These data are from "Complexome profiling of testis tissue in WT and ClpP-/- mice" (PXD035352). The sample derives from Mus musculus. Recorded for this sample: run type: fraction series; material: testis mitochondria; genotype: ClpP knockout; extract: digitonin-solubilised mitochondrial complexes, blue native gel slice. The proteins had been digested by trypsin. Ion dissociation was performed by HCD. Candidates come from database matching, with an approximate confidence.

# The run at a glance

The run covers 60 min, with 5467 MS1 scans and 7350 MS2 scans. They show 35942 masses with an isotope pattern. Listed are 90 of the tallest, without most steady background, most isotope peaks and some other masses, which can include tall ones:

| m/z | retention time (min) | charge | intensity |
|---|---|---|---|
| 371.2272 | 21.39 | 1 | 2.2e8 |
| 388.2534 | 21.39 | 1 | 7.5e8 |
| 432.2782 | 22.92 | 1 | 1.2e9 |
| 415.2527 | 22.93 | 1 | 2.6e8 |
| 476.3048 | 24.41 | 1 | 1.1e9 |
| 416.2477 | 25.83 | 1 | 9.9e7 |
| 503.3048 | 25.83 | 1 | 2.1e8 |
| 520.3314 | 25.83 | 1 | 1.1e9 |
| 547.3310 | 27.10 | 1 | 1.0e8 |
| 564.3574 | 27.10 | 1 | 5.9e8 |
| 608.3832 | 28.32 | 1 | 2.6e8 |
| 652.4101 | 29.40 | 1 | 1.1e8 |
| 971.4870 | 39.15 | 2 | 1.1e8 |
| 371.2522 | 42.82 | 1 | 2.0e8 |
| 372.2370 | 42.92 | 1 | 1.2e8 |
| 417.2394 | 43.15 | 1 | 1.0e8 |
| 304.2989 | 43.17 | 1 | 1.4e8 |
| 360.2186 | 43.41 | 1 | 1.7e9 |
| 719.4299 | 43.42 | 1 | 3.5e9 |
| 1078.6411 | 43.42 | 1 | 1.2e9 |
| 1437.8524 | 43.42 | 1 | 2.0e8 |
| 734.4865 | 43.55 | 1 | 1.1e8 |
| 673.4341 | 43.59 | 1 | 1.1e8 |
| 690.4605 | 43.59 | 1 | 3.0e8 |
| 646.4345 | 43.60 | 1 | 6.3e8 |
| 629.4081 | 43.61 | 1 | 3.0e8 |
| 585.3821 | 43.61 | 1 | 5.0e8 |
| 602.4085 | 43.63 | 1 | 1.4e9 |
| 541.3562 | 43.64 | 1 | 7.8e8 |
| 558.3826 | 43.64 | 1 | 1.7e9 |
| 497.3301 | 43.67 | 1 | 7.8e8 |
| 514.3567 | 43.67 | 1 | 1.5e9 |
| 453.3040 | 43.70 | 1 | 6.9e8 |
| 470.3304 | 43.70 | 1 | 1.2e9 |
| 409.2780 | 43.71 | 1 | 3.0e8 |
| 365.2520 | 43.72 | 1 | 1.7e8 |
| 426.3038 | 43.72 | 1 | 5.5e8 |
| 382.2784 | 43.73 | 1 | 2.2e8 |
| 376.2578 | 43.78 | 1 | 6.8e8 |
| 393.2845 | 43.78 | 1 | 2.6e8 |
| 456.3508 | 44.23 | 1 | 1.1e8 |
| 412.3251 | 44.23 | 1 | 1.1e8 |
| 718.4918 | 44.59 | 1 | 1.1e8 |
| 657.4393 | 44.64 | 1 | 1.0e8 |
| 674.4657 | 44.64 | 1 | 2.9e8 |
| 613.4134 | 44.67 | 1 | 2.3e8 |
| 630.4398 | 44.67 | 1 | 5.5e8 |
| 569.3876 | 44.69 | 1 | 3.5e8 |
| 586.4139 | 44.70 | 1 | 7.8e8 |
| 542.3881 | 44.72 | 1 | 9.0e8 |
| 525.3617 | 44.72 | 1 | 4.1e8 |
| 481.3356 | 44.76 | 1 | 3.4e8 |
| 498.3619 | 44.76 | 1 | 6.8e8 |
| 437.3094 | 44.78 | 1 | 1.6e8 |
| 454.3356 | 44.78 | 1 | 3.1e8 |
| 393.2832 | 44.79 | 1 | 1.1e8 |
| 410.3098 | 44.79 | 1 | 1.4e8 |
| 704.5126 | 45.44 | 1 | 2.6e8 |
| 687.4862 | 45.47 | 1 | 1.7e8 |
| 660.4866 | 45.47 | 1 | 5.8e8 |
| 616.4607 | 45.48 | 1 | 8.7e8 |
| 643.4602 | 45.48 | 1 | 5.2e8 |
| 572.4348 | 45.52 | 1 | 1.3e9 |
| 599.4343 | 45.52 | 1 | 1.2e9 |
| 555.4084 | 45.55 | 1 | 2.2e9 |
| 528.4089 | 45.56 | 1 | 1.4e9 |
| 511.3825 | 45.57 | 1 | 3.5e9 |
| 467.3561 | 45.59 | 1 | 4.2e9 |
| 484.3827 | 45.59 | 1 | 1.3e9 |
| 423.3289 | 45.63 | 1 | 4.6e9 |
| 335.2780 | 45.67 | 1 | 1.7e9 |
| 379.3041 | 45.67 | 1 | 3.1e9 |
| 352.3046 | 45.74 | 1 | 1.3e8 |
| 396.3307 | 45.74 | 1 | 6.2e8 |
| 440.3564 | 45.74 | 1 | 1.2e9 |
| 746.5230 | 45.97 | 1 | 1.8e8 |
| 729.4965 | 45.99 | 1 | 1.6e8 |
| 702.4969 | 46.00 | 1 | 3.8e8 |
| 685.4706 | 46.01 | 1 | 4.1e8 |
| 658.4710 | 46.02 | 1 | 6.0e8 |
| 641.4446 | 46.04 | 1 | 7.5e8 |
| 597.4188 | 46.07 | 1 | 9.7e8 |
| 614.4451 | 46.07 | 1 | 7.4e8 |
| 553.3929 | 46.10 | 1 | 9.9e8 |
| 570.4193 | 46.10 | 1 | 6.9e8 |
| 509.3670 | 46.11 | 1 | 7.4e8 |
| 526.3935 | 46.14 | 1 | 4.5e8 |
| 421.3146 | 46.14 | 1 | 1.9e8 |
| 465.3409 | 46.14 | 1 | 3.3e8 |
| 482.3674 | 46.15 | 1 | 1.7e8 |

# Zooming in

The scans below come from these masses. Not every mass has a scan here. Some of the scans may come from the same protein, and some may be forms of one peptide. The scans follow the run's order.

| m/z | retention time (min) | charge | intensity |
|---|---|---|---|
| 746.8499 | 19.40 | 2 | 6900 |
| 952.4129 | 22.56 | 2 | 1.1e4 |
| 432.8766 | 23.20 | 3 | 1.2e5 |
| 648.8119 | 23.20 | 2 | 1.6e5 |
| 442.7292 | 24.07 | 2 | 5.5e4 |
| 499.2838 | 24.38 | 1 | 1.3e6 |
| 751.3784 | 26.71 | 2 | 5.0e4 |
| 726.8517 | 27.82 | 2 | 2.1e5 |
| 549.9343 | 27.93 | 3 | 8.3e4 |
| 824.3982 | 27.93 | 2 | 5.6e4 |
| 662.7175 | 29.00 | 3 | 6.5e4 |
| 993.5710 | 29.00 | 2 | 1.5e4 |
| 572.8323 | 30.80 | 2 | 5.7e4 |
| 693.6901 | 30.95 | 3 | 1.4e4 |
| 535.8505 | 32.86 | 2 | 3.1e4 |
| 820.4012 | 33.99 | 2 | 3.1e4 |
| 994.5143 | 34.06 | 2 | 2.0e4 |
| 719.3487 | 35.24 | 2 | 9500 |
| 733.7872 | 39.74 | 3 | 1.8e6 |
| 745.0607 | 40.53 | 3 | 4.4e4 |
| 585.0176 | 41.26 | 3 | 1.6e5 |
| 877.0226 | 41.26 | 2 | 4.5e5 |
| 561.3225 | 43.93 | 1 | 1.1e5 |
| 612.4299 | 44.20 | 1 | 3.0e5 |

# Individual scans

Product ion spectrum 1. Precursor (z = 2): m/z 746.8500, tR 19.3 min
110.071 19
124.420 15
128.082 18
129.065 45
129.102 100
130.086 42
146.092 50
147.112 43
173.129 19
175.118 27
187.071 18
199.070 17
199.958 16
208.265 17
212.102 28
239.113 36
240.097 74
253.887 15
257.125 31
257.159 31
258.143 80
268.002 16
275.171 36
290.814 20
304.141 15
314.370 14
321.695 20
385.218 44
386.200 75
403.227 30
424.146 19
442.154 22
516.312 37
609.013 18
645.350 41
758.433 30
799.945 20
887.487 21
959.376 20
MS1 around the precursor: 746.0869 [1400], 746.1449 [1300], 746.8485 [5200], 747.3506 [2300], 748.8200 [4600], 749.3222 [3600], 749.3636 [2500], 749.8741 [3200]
Candidates, best first:
1. QQSDM[Oxidation]ELEIQQK: 99%
From: Isoleucine--tRNA ligase, mitochondrial (Iars2, Q8BIJ6)
Matched peaks: 129.102: y1-H2O, 130.086: y1-NH3, 147.112: y1, 239.113: b2-H2O, 240.097: b2-NH3, 257.125: b2, 257.159: y2-H2O, 258.143: y2-NH3, 275.171: y2, 385.218: y3-H2O, 386.200: y3-NH3, 403.227: y3, 442.154: b4-NH3, 516.312: y4, 645.350: y5, 758.433: y6, 887.487: y7, 959.376: b8-H2O

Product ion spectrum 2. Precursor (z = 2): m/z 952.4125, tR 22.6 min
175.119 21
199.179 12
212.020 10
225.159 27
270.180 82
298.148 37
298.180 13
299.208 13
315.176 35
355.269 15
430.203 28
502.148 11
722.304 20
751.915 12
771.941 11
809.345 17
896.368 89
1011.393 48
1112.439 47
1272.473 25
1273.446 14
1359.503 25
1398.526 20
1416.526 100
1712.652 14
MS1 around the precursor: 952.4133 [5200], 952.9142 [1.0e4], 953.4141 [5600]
Candidates, best first:
1. GVIIM[Oxidation]GEDDDSHPSEMR: 50%
2. GVIIMGEDDDSHPSEM[Oxidation]R: 5%
From: PITH domain-containing protein 1 (Pithd1, Q8BWR2), if the peptide is right
Matched peaks (first sequence): 175.119: y1, 270.180: b3

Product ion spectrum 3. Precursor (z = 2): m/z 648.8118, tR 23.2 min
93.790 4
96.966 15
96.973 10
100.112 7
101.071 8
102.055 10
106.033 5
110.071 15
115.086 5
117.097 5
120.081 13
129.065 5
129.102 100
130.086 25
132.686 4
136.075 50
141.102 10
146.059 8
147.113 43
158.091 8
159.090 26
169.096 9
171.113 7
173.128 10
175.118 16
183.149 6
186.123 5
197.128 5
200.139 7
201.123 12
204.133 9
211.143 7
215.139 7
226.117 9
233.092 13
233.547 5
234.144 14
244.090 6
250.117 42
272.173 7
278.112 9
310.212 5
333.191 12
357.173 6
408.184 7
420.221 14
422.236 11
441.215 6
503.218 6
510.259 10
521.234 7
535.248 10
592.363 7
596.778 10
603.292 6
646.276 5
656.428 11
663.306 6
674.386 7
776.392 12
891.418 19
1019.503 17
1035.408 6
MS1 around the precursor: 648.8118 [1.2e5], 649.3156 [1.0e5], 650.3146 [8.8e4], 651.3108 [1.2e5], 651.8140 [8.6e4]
Candidates, best first:
1. NYKDIQDSWK: 99%
From: Alpha-N-acetylgalactosaminidase (Naga, Q9QWR8)
Matched peaks: 101.071: immonium Q, 129.102: y1-H2O, 130.086: y1-NH3, 136.075: immonium Y, 147.113: y1, 159.090: immonium W, 244.090: int. QD, 250.117: a2, 278.112: b2, 333.191: y2, 357.173: int. DIQ, 420.221: y3, 503.218: b4-H2O, 510.259: y8^2+, 521.234: b4, 535.248: y4, 646.276: y5-NH3, 663.306: y5, 776.392: y6, 891.418: y7, 1019.503: y8

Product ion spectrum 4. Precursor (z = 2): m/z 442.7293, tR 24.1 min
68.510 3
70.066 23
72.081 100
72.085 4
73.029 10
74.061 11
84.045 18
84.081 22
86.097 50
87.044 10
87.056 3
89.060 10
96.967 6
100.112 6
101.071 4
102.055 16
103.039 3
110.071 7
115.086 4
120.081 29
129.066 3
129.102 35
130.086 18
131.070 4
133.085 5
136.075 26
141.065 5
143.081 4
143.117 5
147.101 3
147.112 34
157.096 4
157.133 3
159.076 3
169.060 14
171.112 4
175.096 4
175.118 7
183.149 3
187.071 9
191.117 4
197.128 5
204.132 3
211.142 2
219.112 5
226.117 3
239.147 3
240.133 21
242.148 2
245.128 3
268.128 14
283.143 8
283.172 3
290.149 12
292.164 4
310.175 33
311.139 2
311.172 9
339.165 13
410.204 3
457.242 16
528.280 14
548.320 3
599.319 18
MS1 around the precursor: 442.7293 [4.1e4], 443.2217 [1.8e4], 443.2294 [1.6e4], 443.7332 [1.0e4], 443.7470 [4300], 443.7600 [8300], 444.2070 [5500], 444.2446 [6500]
Candidates, best first:
1. EGVAAFYK: 99%
From: Mitochondrial adenyl nucleotide antiporter SLC25A25 (Slc25a25, A2ASZ8)
Matched peaks: 72.081: immonium V, 84.045: immonium E-H2O, 84.081: immonium K-NH3, 102.055: a1, 115.086: int. AA-CO, 120.081: immonium F, 129.102: y1-H2O, 130.086: y1-NH3, 136.075: immonium Y, 143.081: int. AA, 143.117: int. VA-CO, 147.112: y1, 157.096: int. GV, 159.076: a2, 169.060: b2-H2O, 171.112: int. VA, 187.071: b2, 191.117: int. AF-CO, 219.112: int. AF, 242.148: int. VAA, 268.128: b3-H2O, 283.143: int. FY-CO, 290.149: int. AAF, 292.164: y2-H2O, 310.175: y2, 311.139: int. FY, 339.165: b4-H2O, 410.204: b5-H2O, 457.242: y3, 528.280: y4, 599.319: y5

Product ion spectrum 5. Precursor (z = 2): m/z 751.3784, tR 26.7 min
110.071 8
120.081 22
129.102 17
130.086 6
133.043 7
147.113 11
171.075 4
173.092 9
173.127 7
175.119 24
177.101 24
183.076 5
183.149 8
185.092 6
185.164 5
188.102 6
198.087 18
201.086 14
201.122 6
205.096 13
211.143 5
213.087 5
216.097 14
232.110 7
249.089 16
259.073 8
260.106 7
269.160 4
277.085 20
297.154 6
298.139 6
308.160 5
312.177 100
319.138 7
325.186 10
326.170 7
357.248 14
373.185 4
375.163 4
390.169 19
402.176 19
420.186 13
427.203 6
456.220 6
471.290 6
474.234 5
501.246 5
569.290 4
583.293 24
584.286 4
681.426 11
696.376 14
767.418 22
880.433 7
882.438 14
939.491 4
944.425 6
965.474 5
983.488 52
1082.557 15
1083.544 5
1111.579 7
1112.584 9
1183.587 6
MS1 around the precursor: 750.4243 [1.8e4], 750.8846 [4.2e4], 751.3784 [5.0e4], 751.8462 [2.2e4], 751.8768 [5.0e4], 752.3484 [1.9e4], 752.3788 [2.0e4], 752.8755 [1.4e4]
Candidates, best first:
1. GFNTVTDAIGVDHR: 90%
From: Dihydroorotate dehydrogenase (quinone), mitochondrial (Dhodh, O35435)
Matched peaks: 110.071: immonium H, 120.081: immonium F, 173.127: int. TV-CO, 175.119: y1, 177.101: a2, 188.102: int. NT-CO, 198.087: int. NT-H2O, 201.122: int. TV, 205.096: b2, 216.097: int. NT, 312.177: y2, 319.138: b3, 402.176: b4-H2O, 420.186: b4, 427.203: y3, 501.246: b5-H2O, 583.293: y5, 696.376: y6, 767.418: y7, 882.438: y8, 965.474: y9-H2O, 983.488: y9, 1082.557: y10

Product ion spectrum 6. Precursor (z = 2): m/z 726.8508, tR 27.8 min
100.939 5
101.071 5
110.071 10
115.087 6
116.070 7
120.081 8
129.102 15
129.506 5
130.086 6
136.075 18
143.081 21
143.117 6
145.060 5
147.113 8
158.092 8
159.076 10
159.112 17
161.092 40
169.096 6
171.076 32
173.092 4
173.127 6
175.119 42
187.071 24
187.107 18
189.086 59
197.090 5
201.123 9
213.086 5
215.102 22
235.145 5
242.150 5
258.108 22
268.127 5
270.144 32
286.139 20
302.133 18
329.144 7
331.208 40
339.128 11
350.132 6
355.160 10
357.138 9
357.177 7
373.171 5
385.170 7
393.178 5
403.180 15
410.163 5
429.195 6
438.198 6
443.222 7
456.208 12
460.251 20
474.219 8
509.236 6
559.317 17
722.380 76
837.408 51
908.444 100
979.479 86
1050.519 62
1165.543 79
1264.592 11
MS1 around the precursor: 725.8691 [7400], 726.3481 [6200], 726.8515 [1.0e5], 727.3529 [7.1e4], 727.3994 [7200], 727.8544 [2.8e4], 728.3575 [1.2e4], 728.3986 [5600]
Candidates, best first:
1. TSVDAAADYVEGVR: 99%
From: Dihydroorotate dehydrogenase (quinone), mitochondrial (Dhodh, O35435)
Matched peaks: 115.087: int. AA-CO, 136.075: immonium Y, 143.081: int. AA, 158.092: y1-NH3, 159.076: int. DA-CO, 159.112: int. SV-CO, 161.092: a2, 169.096: int. SV-H2O, 171.076: b2-H2O, 175.119: y1, 187.071: int. DA, 187.107: int. SV, 189.086: b2, 215.102: int. VD, 258.108: int. DAA, 270.144: b3-H2O, 286.139: int. VDA, 302.133: int. SVD, 329.144: int. DAAA, 331.208: y3, 350.132: int. ADY, 357.177: int. VDAA, 373.171: int. SVDA, 385.170: b4-H2O, 403.180: b4, 443.222: y4-NH3, 456.208: b5-H2O, 460.251: y4, 474.219: b5, 559.317: y5, 722.380: y6, 837.408: y7, 908.444: y8, 979.479: y9, 1050.519: y10, 1165.543: y11

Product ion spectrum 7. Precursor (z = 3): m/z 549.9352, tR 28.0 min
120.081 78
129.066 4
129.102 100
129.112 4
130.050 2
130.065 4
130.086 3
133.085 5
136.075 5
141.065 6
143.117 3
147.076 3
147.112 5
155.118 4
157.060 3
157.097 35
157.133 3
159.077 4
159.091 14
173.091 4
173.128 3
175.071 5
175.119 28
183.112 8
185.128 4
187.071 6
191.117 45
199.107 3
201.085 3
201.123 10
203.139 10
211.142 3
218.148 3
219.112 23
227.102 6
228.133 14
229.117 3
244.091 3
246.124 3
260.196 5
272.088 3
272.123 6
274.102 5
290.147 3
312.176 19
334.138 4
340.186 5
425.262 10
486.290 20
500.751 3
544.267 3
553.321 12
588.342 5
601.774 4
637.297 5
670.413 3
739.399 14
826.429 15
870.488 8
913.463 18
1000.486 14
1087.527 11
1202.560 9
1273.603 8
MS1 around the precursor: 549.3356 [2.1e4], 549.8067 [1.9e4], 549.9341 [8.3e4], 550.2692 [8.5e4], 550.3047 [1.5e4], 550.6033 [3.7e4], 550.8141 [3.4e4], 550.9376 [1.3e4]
Candidates, best first:
1. GVAFADSSSSWQLHR: 99%
From: Steroid 17-alpha-hydroxylase/17,20 lyase (Cyp17a1, P27786)
Matched peaks: 120.081: immonium F, 129.102: a2, 129.112: immonium R, 147.076: int. SS-CO, 157.060: int. SS-H2O, 157.097: b2, 159.077: int. AD-CO, 159.091: immonium W, 175.071: int. SS, 175.119: y1, 187.071: int. AD, 191.117: int. AF-CO, 219.112: int. AF, 228.133: b3, 274.102: int. ADS, 290.147: int. AFA, 312.176: y2, 334.138: int. FAD, 425.262: y3, 500.751: y8^2+, 544.267: y9^2+, 553.321: y4, 601.774: y10^2+, 637.297: y11^2+, 739.399: y5, 826.429: y6, 913.463: y7, 1000.486: y8, 1087.527: y9, 1202.560: y10, 1273.603: y11

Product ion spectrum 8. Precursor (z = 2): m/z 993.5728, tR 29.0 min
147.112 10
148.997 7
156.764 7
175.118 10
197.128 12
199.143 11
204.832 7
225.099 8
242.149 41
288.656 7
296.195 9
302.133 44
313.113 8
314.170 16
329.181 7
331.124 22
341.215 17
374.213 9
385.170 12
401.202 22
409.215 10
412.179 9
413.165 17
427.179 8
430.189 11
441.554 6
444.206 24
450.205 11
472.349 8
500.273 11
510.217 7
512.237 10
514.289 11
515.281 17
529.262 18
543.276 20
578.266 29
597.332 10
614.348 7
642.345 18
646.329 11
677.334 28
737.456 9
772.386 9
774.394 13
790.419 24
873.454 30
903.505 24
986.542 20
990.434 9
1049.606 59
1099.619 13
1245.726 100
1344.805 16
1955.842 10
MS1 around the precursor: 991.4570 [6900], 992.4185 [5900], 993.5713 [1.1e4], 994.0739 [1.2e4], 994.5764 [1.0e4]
Candidates, best first:
1. LQSDVVVPVPQSHQVLIK: 99%
From: Quinone oxidoreductase (Cryz, P47199)
Matched peaks: 147.112: y1, 242.149: b2, 296.195: int. VVP, 302.133: int. SDV, 313.113: int. QSD-H2O, 314.170: int. DVV, 329.181: b3, 331.124: int. QSD, 341.215: int. QVL, 401.202: int. SDVV, 427.179: b4-NH3, 430.189: int. QSDV, 444.206: b4, 450.205: int. PQSH, 472.349: y4, 515.281: a5, 543.276: b5, 578.266: int. PQSHQ, 614.348: a6, 642.345: b6, 646.329: int. PVPQSH, 677.334: int. PQSHQV, 737.456: y6, 1049.606: y9, 1245.726: y11, 1344.805: y12

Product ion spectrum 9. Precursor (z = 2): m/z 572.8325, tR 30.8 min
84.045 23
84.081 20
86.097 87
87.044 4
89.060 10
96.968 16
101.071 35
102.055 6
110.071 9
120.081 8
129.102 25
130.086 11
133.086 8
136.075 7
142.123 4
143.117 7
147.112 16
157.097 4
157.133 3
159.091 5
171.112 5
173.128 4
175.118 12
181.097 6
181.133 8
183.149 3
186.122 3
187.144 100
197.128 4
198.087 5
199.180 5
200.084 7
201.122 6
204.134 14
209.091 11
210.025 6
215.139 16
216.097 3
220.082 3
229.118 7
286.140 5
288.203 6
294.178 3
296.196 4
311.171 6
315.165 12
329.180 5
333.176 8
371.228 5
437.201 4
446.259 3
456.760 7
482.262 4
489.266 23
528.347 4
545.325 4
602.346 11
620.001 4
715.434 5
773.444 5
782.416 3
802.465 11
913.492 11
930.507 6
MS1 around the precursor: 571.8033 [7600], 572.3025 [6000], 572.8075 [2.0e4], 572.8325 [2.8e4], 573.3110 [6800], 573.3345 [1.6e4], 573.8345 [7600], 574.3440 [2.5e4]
Candidates, best first:
1. TIQSLLGVEGK: 99%
From: Piwi-like protein 2 (Piwil2, Q8CDG1)
Matched peaks: 84.045: immonium E-H2O, 84.081: immonium K-NH3, 86.097: immonium L/I, 101.071: immonium Q, 102.055: immonium E, 129.102: y1-H2O, 130.086: y1-NH3, 143.117: int. LG-CO, 147.112: y1, 157.097: int. GV, 171.112: int. LG, 173.128: int. SL-CO, 186.122: y2-H2O, 187.144: a2, 197.128: b2-H2O, 198.087: int. QS-H2O, 201.122: int. SL, 204.134: y2, 215.139: b2, 216.097: int. QS, 229.118: int. VE, 286.140: int. GVE, 311.171: int. IQS-H2O, 315.165: y3-H2O, 329.180: int. IQS, 333.176: y3, 371.228: int. SLLG, 456.760: y9-H2O^2+, 489.266: y5, 602.346: y6, 715.434: y7, 802.465: y8, 913.492: y9-NH3

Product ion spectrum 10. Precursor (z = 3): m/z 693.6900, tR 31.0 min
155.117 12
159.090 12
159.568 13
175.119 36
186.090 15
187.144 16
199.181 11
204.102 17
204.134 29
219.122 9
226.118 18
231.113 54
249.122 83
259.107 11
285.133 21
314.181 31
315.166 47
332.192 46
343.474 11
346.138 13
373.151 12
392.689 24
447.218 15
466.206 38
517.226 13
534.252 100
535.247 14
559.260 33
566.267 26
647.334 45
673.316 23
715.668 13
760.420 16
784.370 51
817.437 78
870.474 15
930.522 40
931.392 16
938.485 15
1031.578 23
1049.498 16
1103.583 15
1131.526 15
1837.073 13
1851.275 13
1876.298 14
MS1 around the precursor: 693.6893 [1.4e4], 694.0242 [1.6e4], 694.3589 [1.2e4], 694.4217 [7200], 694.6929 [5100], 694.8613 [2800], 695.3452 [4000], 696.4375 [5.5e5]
Candidates, best first:
1. EFSGRPQM[Oxidation]VTLGLLSDQGK: 99%
From: Steroid 17-alpha-hydroxylase/17,20 lyase (Cyp17a1, P27786)
Matched peaks: 204.134: y2, 226.118: int. PQ, 249.122: a2, 259.107: b2-H2O, 314.181: y3-H2O, 315.166: y3-NH3, 332.192: y3, 346.138: b3-H2O, 373.151: int. PQM[Oxidation], 392.689: b7-H2O^2+, 447.218: y4, 466.206: b8-H2O^2+, 517.226: y5-NH3, 534.252: y5, 559.260: b5-H2O, 566.267: b10-H2O^2+, 647.334: y6, 760.420: y7, 784.370: b7-H2O, 817.437: y8, 930.522: y9, 1031.578: y10, 1131.526: b10-H2O

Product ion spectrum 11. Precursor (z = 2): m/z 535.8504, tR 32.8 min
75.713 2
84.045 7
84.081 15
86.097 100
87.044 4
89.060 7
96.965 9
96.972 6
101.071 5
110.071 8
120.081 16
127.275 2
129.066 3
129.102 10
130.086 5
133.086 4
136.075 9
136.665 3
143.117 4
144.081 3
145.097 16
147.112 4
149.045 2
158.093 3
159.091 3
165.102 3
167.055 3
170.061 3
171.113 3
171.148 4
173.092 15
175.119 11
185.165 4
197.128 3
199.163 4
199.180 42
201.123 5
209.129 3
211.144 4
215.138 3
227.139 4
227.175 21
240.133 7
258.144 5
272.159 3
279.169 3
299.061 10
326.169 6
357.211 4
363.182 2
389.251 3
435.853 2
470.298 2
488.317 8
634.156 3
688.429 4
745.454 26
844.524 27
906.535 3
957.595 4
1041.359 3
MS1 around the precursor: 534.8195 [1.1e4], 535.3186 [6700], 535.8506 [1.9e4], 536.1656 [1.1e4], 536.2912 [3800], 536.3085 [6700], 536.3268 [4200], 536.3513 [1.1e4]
Candidates, best first:
1. LLVGSIVITR: 99%
From: Piwi-like protein 2 (Piwil2, Q8CDG1)
Matched peaks: 86.097: immonium L/I, 158.093: y1-NH3, 175.119: y1, 197.128: int. IT-H2O, 199.180: a2, 201.123: int. SI, 215.138: int. IT, 227.175: b2, 240.133: int. GSI-H2O, 258.144: int. GSI, 357.211: int. LVGS, 389.251: y3, 470.298: b5, 488.317: y4, 688.429: y6, 745.454: y7, 844.524: y8, 957.595: y9

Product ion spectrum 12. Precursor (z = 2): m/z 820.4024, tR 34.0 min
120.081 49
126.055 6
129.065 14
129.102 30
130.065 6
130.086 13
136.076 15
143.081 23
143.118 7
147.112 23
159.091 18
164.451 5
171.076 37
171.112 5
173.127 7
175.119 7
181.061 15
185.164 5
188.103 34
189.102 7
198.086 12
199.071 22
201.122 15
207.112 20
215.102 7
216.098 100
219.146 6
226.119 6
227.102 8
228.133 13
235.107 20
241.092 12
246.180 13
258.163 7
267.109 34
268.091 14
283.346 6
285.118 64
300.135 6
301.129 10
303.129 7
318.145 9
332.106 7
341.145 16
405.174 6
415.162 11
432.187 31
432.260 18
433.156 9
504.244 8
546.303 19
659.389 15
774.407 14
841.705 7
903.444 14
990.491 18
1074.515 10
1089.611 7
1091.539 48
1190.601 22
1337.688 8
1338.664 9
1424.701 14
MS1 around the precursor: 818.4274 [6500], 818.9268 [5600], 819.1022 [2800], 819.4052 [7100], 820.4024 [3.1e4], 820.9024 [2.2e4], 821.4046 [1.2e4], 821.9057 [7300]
Candidates, best first:
1. NTSFVTSEDLNWVK: 99%
From: Piwi-like protein 2 (Piwil2, Q8CDG1)
Matched peaks: 120.081: immonium F, 129.102: y1-H2O, 130.086: y1-NH3, 147.112: y1, 159.091: immonium W, 173.127: int. VT-CO, 188.103: a2, 198.086: b2-H2O, 199.071: b2-NH3, 201.122: int. VT, 207.112: int. SF-CO, 216.098: b2, 228.133: int. LN, 235.107: int. SF, 246.180: y2, 285.118: b3-H2O, 301.129: int. NW, 303.129: b3, 332.106: int. SED, 432.187: b4-H2O, 432.260: y3, 433.156: int. TSED, 546.303: y4, 659.389: y5, 774.407: y6, 990.491: y8, 1074.515: y9-NH3, 1091.539: y9, 1190.601: y10, 1424.701: y12

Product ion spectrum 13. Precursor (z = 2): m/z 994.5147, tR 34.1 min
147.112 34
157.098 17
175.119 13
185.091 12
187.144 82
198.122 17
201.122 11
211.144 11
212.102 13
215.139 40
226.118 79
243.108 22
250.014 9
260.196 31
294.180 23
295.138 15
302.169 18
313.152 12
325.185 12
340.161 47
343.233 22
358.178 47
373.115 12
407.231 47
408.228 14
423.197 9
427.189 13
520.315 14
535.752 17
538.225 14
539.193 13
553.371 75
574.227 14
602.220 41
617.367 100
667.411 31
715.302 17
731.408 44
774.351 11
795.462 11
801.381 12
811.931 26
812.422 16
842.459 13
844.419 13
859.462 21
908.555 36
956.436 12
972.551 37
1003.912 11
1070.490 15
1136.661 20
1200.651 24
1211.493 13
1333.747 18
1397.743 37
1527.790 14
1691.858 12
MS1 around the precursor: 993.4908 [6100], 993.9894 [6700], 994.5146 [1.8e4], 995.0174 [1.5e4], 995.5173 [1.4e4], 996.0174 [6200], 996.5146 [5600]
Candidates, best first:
1. TISPQNM[Oxidation]DILQNPLM[Oxidation]IK: 99%
From: Alpha-N-acetylgalactosaminidase (Naga, Q9QWR8)
Matched peaks: 147.112: y1, 187.144: a2, 215.139: b2, 260.196: y2, 295.138: int. SPQ-H2O, 302.169: b3, 313.152: int. SPQ, 325.185: int. NPL, 340.161: int. PQN, 343.233: y3-CH4SO, 358.178: int. PLM[Oxidation], 407.231: y3, 427.189: int. SPQN, 520.315: y4, 553.371: y5-CH4SO, 602.220: int. PQNM[Oxidation]D, 617.367: y5, 667.411: y6-CH4SO, 715.302: int. PQNM[Oxidation]DI, 731.408: y6, 859.462: y7, 908.555: y8-CH4SO, 972.551: y8, 1136.661: y10-CH4SO, 1200.651: y10, 1397.743: y12-CH4SO

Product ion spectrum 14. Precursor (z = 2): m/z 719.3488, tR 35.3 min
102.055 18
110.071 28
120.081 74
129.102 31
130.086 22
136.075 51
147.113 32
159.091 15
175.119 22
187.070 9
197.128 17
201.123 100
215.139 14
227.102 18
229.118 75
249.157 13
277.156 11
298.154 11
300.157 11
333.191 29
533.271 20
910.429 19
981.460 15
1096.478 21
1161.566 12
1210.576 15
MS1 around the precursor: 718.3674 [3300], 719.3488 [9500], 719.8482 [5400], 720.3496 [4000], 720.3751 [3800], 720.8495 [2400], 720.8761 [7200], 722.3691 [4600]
Candidates, best first:
1. VELDAETFAEWK: 99%
From: Alpha-N-acetylgalactosaminidase (Naga, Q9QWR8)
Matched peaks: 102.055: immonium E, 120.081: immonium F, 129.102: y1-H2O, 130.086: y1-NH3, 147.113: y1, 159.091: immonium W, 187.070: int. DA, 201.123: a2, 229.118: b2, 300.157: int. LDA, 333.191: y2, 533.271: y4, 910.429: y7, 981.460: y8

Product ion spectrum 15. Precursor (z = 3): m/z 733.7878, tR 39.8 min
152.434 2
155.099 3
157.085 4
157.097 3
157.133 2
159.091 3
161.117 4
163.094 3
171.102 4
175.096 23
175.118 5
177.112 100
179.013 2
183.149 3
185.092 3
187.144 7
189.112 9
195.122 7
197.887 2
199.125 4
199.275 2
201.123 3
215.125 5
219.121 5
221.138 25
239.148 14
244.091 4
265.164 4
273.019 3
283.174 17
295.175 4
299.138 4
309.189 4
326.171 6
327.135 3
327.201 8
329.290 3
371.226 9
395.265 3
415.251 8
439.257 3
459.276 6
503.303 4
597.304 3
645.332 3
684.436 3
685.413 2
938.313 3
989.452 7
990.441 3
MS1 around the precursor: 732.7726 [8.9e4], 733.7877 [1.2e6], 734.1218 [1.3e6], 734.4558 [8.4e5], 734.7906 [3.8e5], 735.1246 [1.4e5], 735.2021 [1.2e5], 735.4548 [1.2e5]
Candidates, best first: unknown

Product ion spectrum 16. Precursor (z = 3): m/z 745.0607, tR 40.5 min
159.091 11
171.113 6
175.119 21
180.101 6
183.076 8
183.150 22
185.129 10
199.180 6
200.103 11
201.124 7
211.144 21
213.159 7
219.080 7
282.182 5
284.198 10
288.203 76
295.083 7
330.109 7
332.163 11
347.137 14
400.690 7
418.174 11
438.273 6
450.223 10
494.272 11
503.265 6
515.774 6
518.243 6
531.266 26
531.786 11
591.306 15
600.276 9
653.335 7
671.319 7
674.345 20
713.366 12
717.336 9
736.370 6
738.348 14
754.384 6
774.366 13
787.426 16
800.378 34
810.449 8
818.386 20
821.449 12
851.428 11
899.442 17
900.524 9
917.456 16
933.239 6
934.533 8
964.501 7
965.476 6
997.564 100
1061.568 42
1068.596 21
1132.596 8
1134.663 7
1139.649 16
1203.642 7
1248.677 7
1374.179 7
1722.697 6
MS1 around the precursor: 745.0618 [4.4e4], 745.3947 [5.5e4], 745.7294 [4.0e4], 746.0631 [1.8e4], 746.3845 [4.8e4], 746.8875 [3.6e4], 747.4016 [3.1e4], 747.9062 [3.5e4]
Candidates, best first:
1. AQM[Oxidation]ALWTVLAAPLLM[Oxidation]STDLR: 99%
From: Alpha-N-acetylgalactosaminidase (Naga, Q9QWR8)
Matched peaks: 159.091: immonium W, 175.119: y1, 183.076: b2-NH3, 183.150: int. PL-CO, 185.129: int. AL, 200.103: b2, 201.124: int. TV, 211.144: int. PL, 213.159: int. VL, 219.080: int. M[Oxidation]A, 282.182: int. APL, 284.198: int. VLA, 288.203: y2, 330.109: b3-NH3, 332.163: int. M[Oxidation]AL, 347.137: b3, 418.174: b4, 503.265: a5, 518.243: int. M[Oxidation]ALW, 531.266: b5, 591.306: y5, 674.345: y6-CH4SO, 717.336: b6, 738.348: y6, 754.384: b7-CH4SO, 787.426: y7-CH4SO, 800.378: b7-H2O, 818.386: b7, 851.428: y7, 899.442: b8-H2O, 917.456: b8, 964.501: y8, 997.564: y9-CH4SO, 1061.568: y9, 1068.596: y10-CH4SO, 1132.596: y10, 1203.642: y11

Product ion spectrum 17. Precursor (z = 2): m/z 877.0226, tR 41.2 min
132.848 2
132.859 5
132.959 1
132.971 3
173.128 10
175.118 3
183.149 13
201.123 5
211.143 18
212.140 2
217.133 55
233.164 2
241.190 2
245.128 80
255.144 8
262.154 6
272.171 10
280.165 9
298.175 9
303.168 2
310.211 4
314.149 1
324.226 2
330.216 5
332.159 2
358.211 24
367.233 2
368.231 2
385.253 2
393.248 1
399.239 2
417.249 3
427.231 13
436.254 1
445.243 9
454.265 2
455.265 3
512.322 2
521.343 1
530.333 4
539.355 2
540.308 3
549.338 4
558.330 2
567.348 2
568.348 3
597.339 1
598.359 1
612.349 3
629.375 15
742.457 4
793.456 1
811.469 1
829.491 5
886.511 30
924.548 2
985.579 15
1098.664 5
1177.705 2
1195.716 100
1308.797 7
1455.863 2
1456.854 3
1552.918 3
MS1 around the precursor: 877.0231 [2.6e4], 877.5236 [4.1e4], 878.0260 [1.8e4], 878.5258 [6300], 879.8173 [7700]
Candidates, best first:
1. SLPFLPLVGSLPFLPR: 99%
From: Steroid 17-alpha-hydroxylase/17,20 lyase (Cyp17a1, P27786)
Matched peaks: 173.128: a2, 175.118: y1, 183.149: int. LP-CO, 201.123: b2, 211.143: int. LP, 217.133: int. PF-CO, 245.128: int. PF, 255.144: y2-NH3, 272.171: y2, 280.165: b3-H2O, 298.175: b3, 310.211: int. PLV, 324.226: int. LPL, 358.211: int. LPF, 367.233: int. PLVG, 368.231: y3-NH3, 385.253: y3, 417.249: a4, 427.231: b4-H2O, 445.243: b4, 454.265: int. PLVGS, 455.265: int. PFLP, 530.333: a5, 558.330: b5, 567.348: int. PLVGSL, 568.348: int. PFLPL, 598.359: y11^2+, 612.349: y5-NH3, 629.375: y5, 742.457: y6, 829.491: y7, 886.511: y8, 924.548: b9, 985.579: y9, 1098.664: y10, 1177.705: y11-H2O, 1195.716: y11, 1308.797: y12, 1455.863: y13, 1552.918: y14

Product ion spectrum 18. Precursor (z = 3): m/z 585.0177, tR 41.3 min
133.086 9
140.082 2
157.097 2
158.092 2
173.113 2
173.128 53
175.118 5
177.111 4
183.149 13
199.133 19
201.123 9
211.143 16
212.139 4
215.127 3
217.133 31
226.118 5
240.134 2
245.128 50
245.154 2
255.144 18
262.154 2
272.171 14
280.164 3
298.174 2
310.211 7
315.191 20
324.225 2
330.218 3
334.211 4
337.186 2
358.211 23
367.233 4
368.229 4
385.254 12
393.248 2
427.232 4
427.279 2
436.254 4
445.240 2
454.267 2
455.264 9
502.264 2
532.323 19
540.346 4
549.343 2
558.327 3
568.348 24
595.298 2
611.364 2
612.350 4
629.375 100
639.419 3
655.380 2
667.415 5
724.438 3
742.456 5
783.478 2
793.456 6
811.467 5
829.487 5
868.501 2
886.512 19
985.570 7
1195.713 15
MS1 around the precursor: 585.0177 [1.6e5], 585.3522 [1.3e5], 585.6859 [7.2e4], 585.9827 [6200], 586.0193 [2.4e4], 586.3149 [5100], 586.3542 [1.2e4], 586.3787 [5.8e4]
The same neutral mass as scan 17, at another charge and at about the same time. Shared peaks include scan 17's y2, y3, y5, y6, y7, y8, y9 and y11.
Candidates, best first:
1. SLPFLPLVGSLPFLPR: 99%
From: Steroid 17-alpha-hydroxylase/17,20 lyase (Cyp17a1, P27786)
Matched peaks: 157.097: int. VG, 158.092: y1-NH3, 173.128: a2, 175.118: y1, 183.149: int. LP-CO, 201.123: b2, 211.143: int. LP, 217.133: int. PF-CO, 245.128: int. PF, 255.144: y2-NH3, 272.171: y2, 280.164: b3-H2O, 298.174: b3, 310.211: int. PLV, 315.191: y5^2+, 324.225: int. LPL, 358.211: int. LPF, 367.233: int. PLVG, 368.229: y3-NH3, 385.254: y3, 427.232: b4-H2O, 445.240: b4, 454.267: int. PLVGS, 455.264: int. PFLP, 532.323: y4, 558.327: b5, 568.348: int. PFLPL, 612.350: y5-NH3, 629.375: y5, 655.380: b6, 667.415: int. PFLPLV, 742.456: y6, 829.487: y7, 868.501: y8-H2O, 886.512: y8, 985.570: y9, 1195.713: y11

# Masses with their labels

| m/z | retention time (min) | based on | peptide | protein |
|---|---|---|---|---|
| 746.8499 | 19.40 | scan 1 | QQSDM[Oxidation]ELEIQQK | Iars2 |
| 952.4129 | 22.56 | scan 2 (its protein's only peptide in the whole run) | GVIIM[Oxidation]GEDDDSHPSEMR (uncertain) | Pithd1, if the peptide is right (rests on one peptide) |
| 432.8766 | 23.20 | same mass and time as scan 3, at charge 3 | NYKDIQDSWK | Naga |
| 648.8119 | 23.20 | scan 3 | NYKDIQDSWK | Naga |
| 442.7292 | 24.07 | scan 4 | EGVAAFYK | Slc25a25 |
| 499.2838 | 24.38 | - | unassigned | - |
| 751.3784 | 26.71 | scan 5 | GFNTVTDAIGVDHR | Dhodh |
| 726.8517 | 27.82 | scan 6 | TSVDAAADYVEGVR | Dhodh |
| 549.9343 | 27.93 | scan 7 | GVAFADSSSSWQLHR | Cyp17a1 |
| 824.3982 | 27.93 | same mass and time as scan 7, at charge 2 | GVAFADSSSSWQLHR | Cyp17a1 |
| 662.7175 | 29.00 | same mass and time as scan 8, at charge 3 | LQSDVVVPVPQSHQVLIK | Cryz |
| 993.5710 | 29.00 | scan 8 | LQSDVVVPVPQSHQVLIK | Cryz |
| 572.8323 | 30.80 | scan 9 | TIQSLLGVEGK | Piwil2 |
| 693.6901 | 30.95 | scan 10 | EFSGRPQM[Oxidation]VTLGLLSDQGK | Cyp17a1 |
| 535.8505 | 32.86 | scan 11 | LLVGSIVITR | Piwil2 |
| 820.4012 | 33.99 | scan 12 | NTSFVTSEDLNWVK | Piwil2 |
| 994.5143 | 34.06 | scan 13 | TISPQNM[Oxidation]DILQNPLM[Oxidation]IK | Naga |
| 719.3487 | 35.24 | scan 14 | VELDAETFAEWK | Naga |
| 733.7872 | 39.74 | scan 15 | likely a PEG-type polymer or detergent, one of a series 44.026 Da apart in neutral mass | - |
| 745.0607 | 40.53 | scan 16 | AQM[Oxidation]ALWTVLAAPLLM[Oxidation]STDLR | Naga |
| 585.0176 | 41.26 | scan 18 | SLPFLPLVGSLPFLPR | Cyp17a1 |
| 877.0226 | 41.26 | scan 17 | SLPFLPLVGSLPFLPR | Cyp17a1 |
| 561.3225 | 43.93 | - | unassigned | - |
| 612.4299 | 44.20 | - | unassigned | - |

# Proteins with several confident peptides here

- Scans 3, 13, 14 and 16: 4 peptides of Alpha-N-acetylgalactosaminidase (Naga, Q9QWR8). These scans cover residues 138-149, 214-223 and 268-304 of its 415 residues.
- Scans 5 and 6: 2 peptides of Dihydroorotate dehydrogenase (quinone), mitochondrial (Dhodh, O35435). These scans cover residues 186-199 and 381-394 of its 395 residues.
- Scans 7, 10, 17 and 18: 3 peptides of Steroid 17-alpha-hydroxylase/17,20 lyase (Cyp17a1, P27786). These scans cover residues 30-45 and 92-125 of its 507 residues.
- Scans 9, 11 and 12: 3 peptides of Piwi-like protein 2 (Piwil2, Q8CDG1). These scans cover residues 410-419, 575-588 and 653-663 of its 971 residues.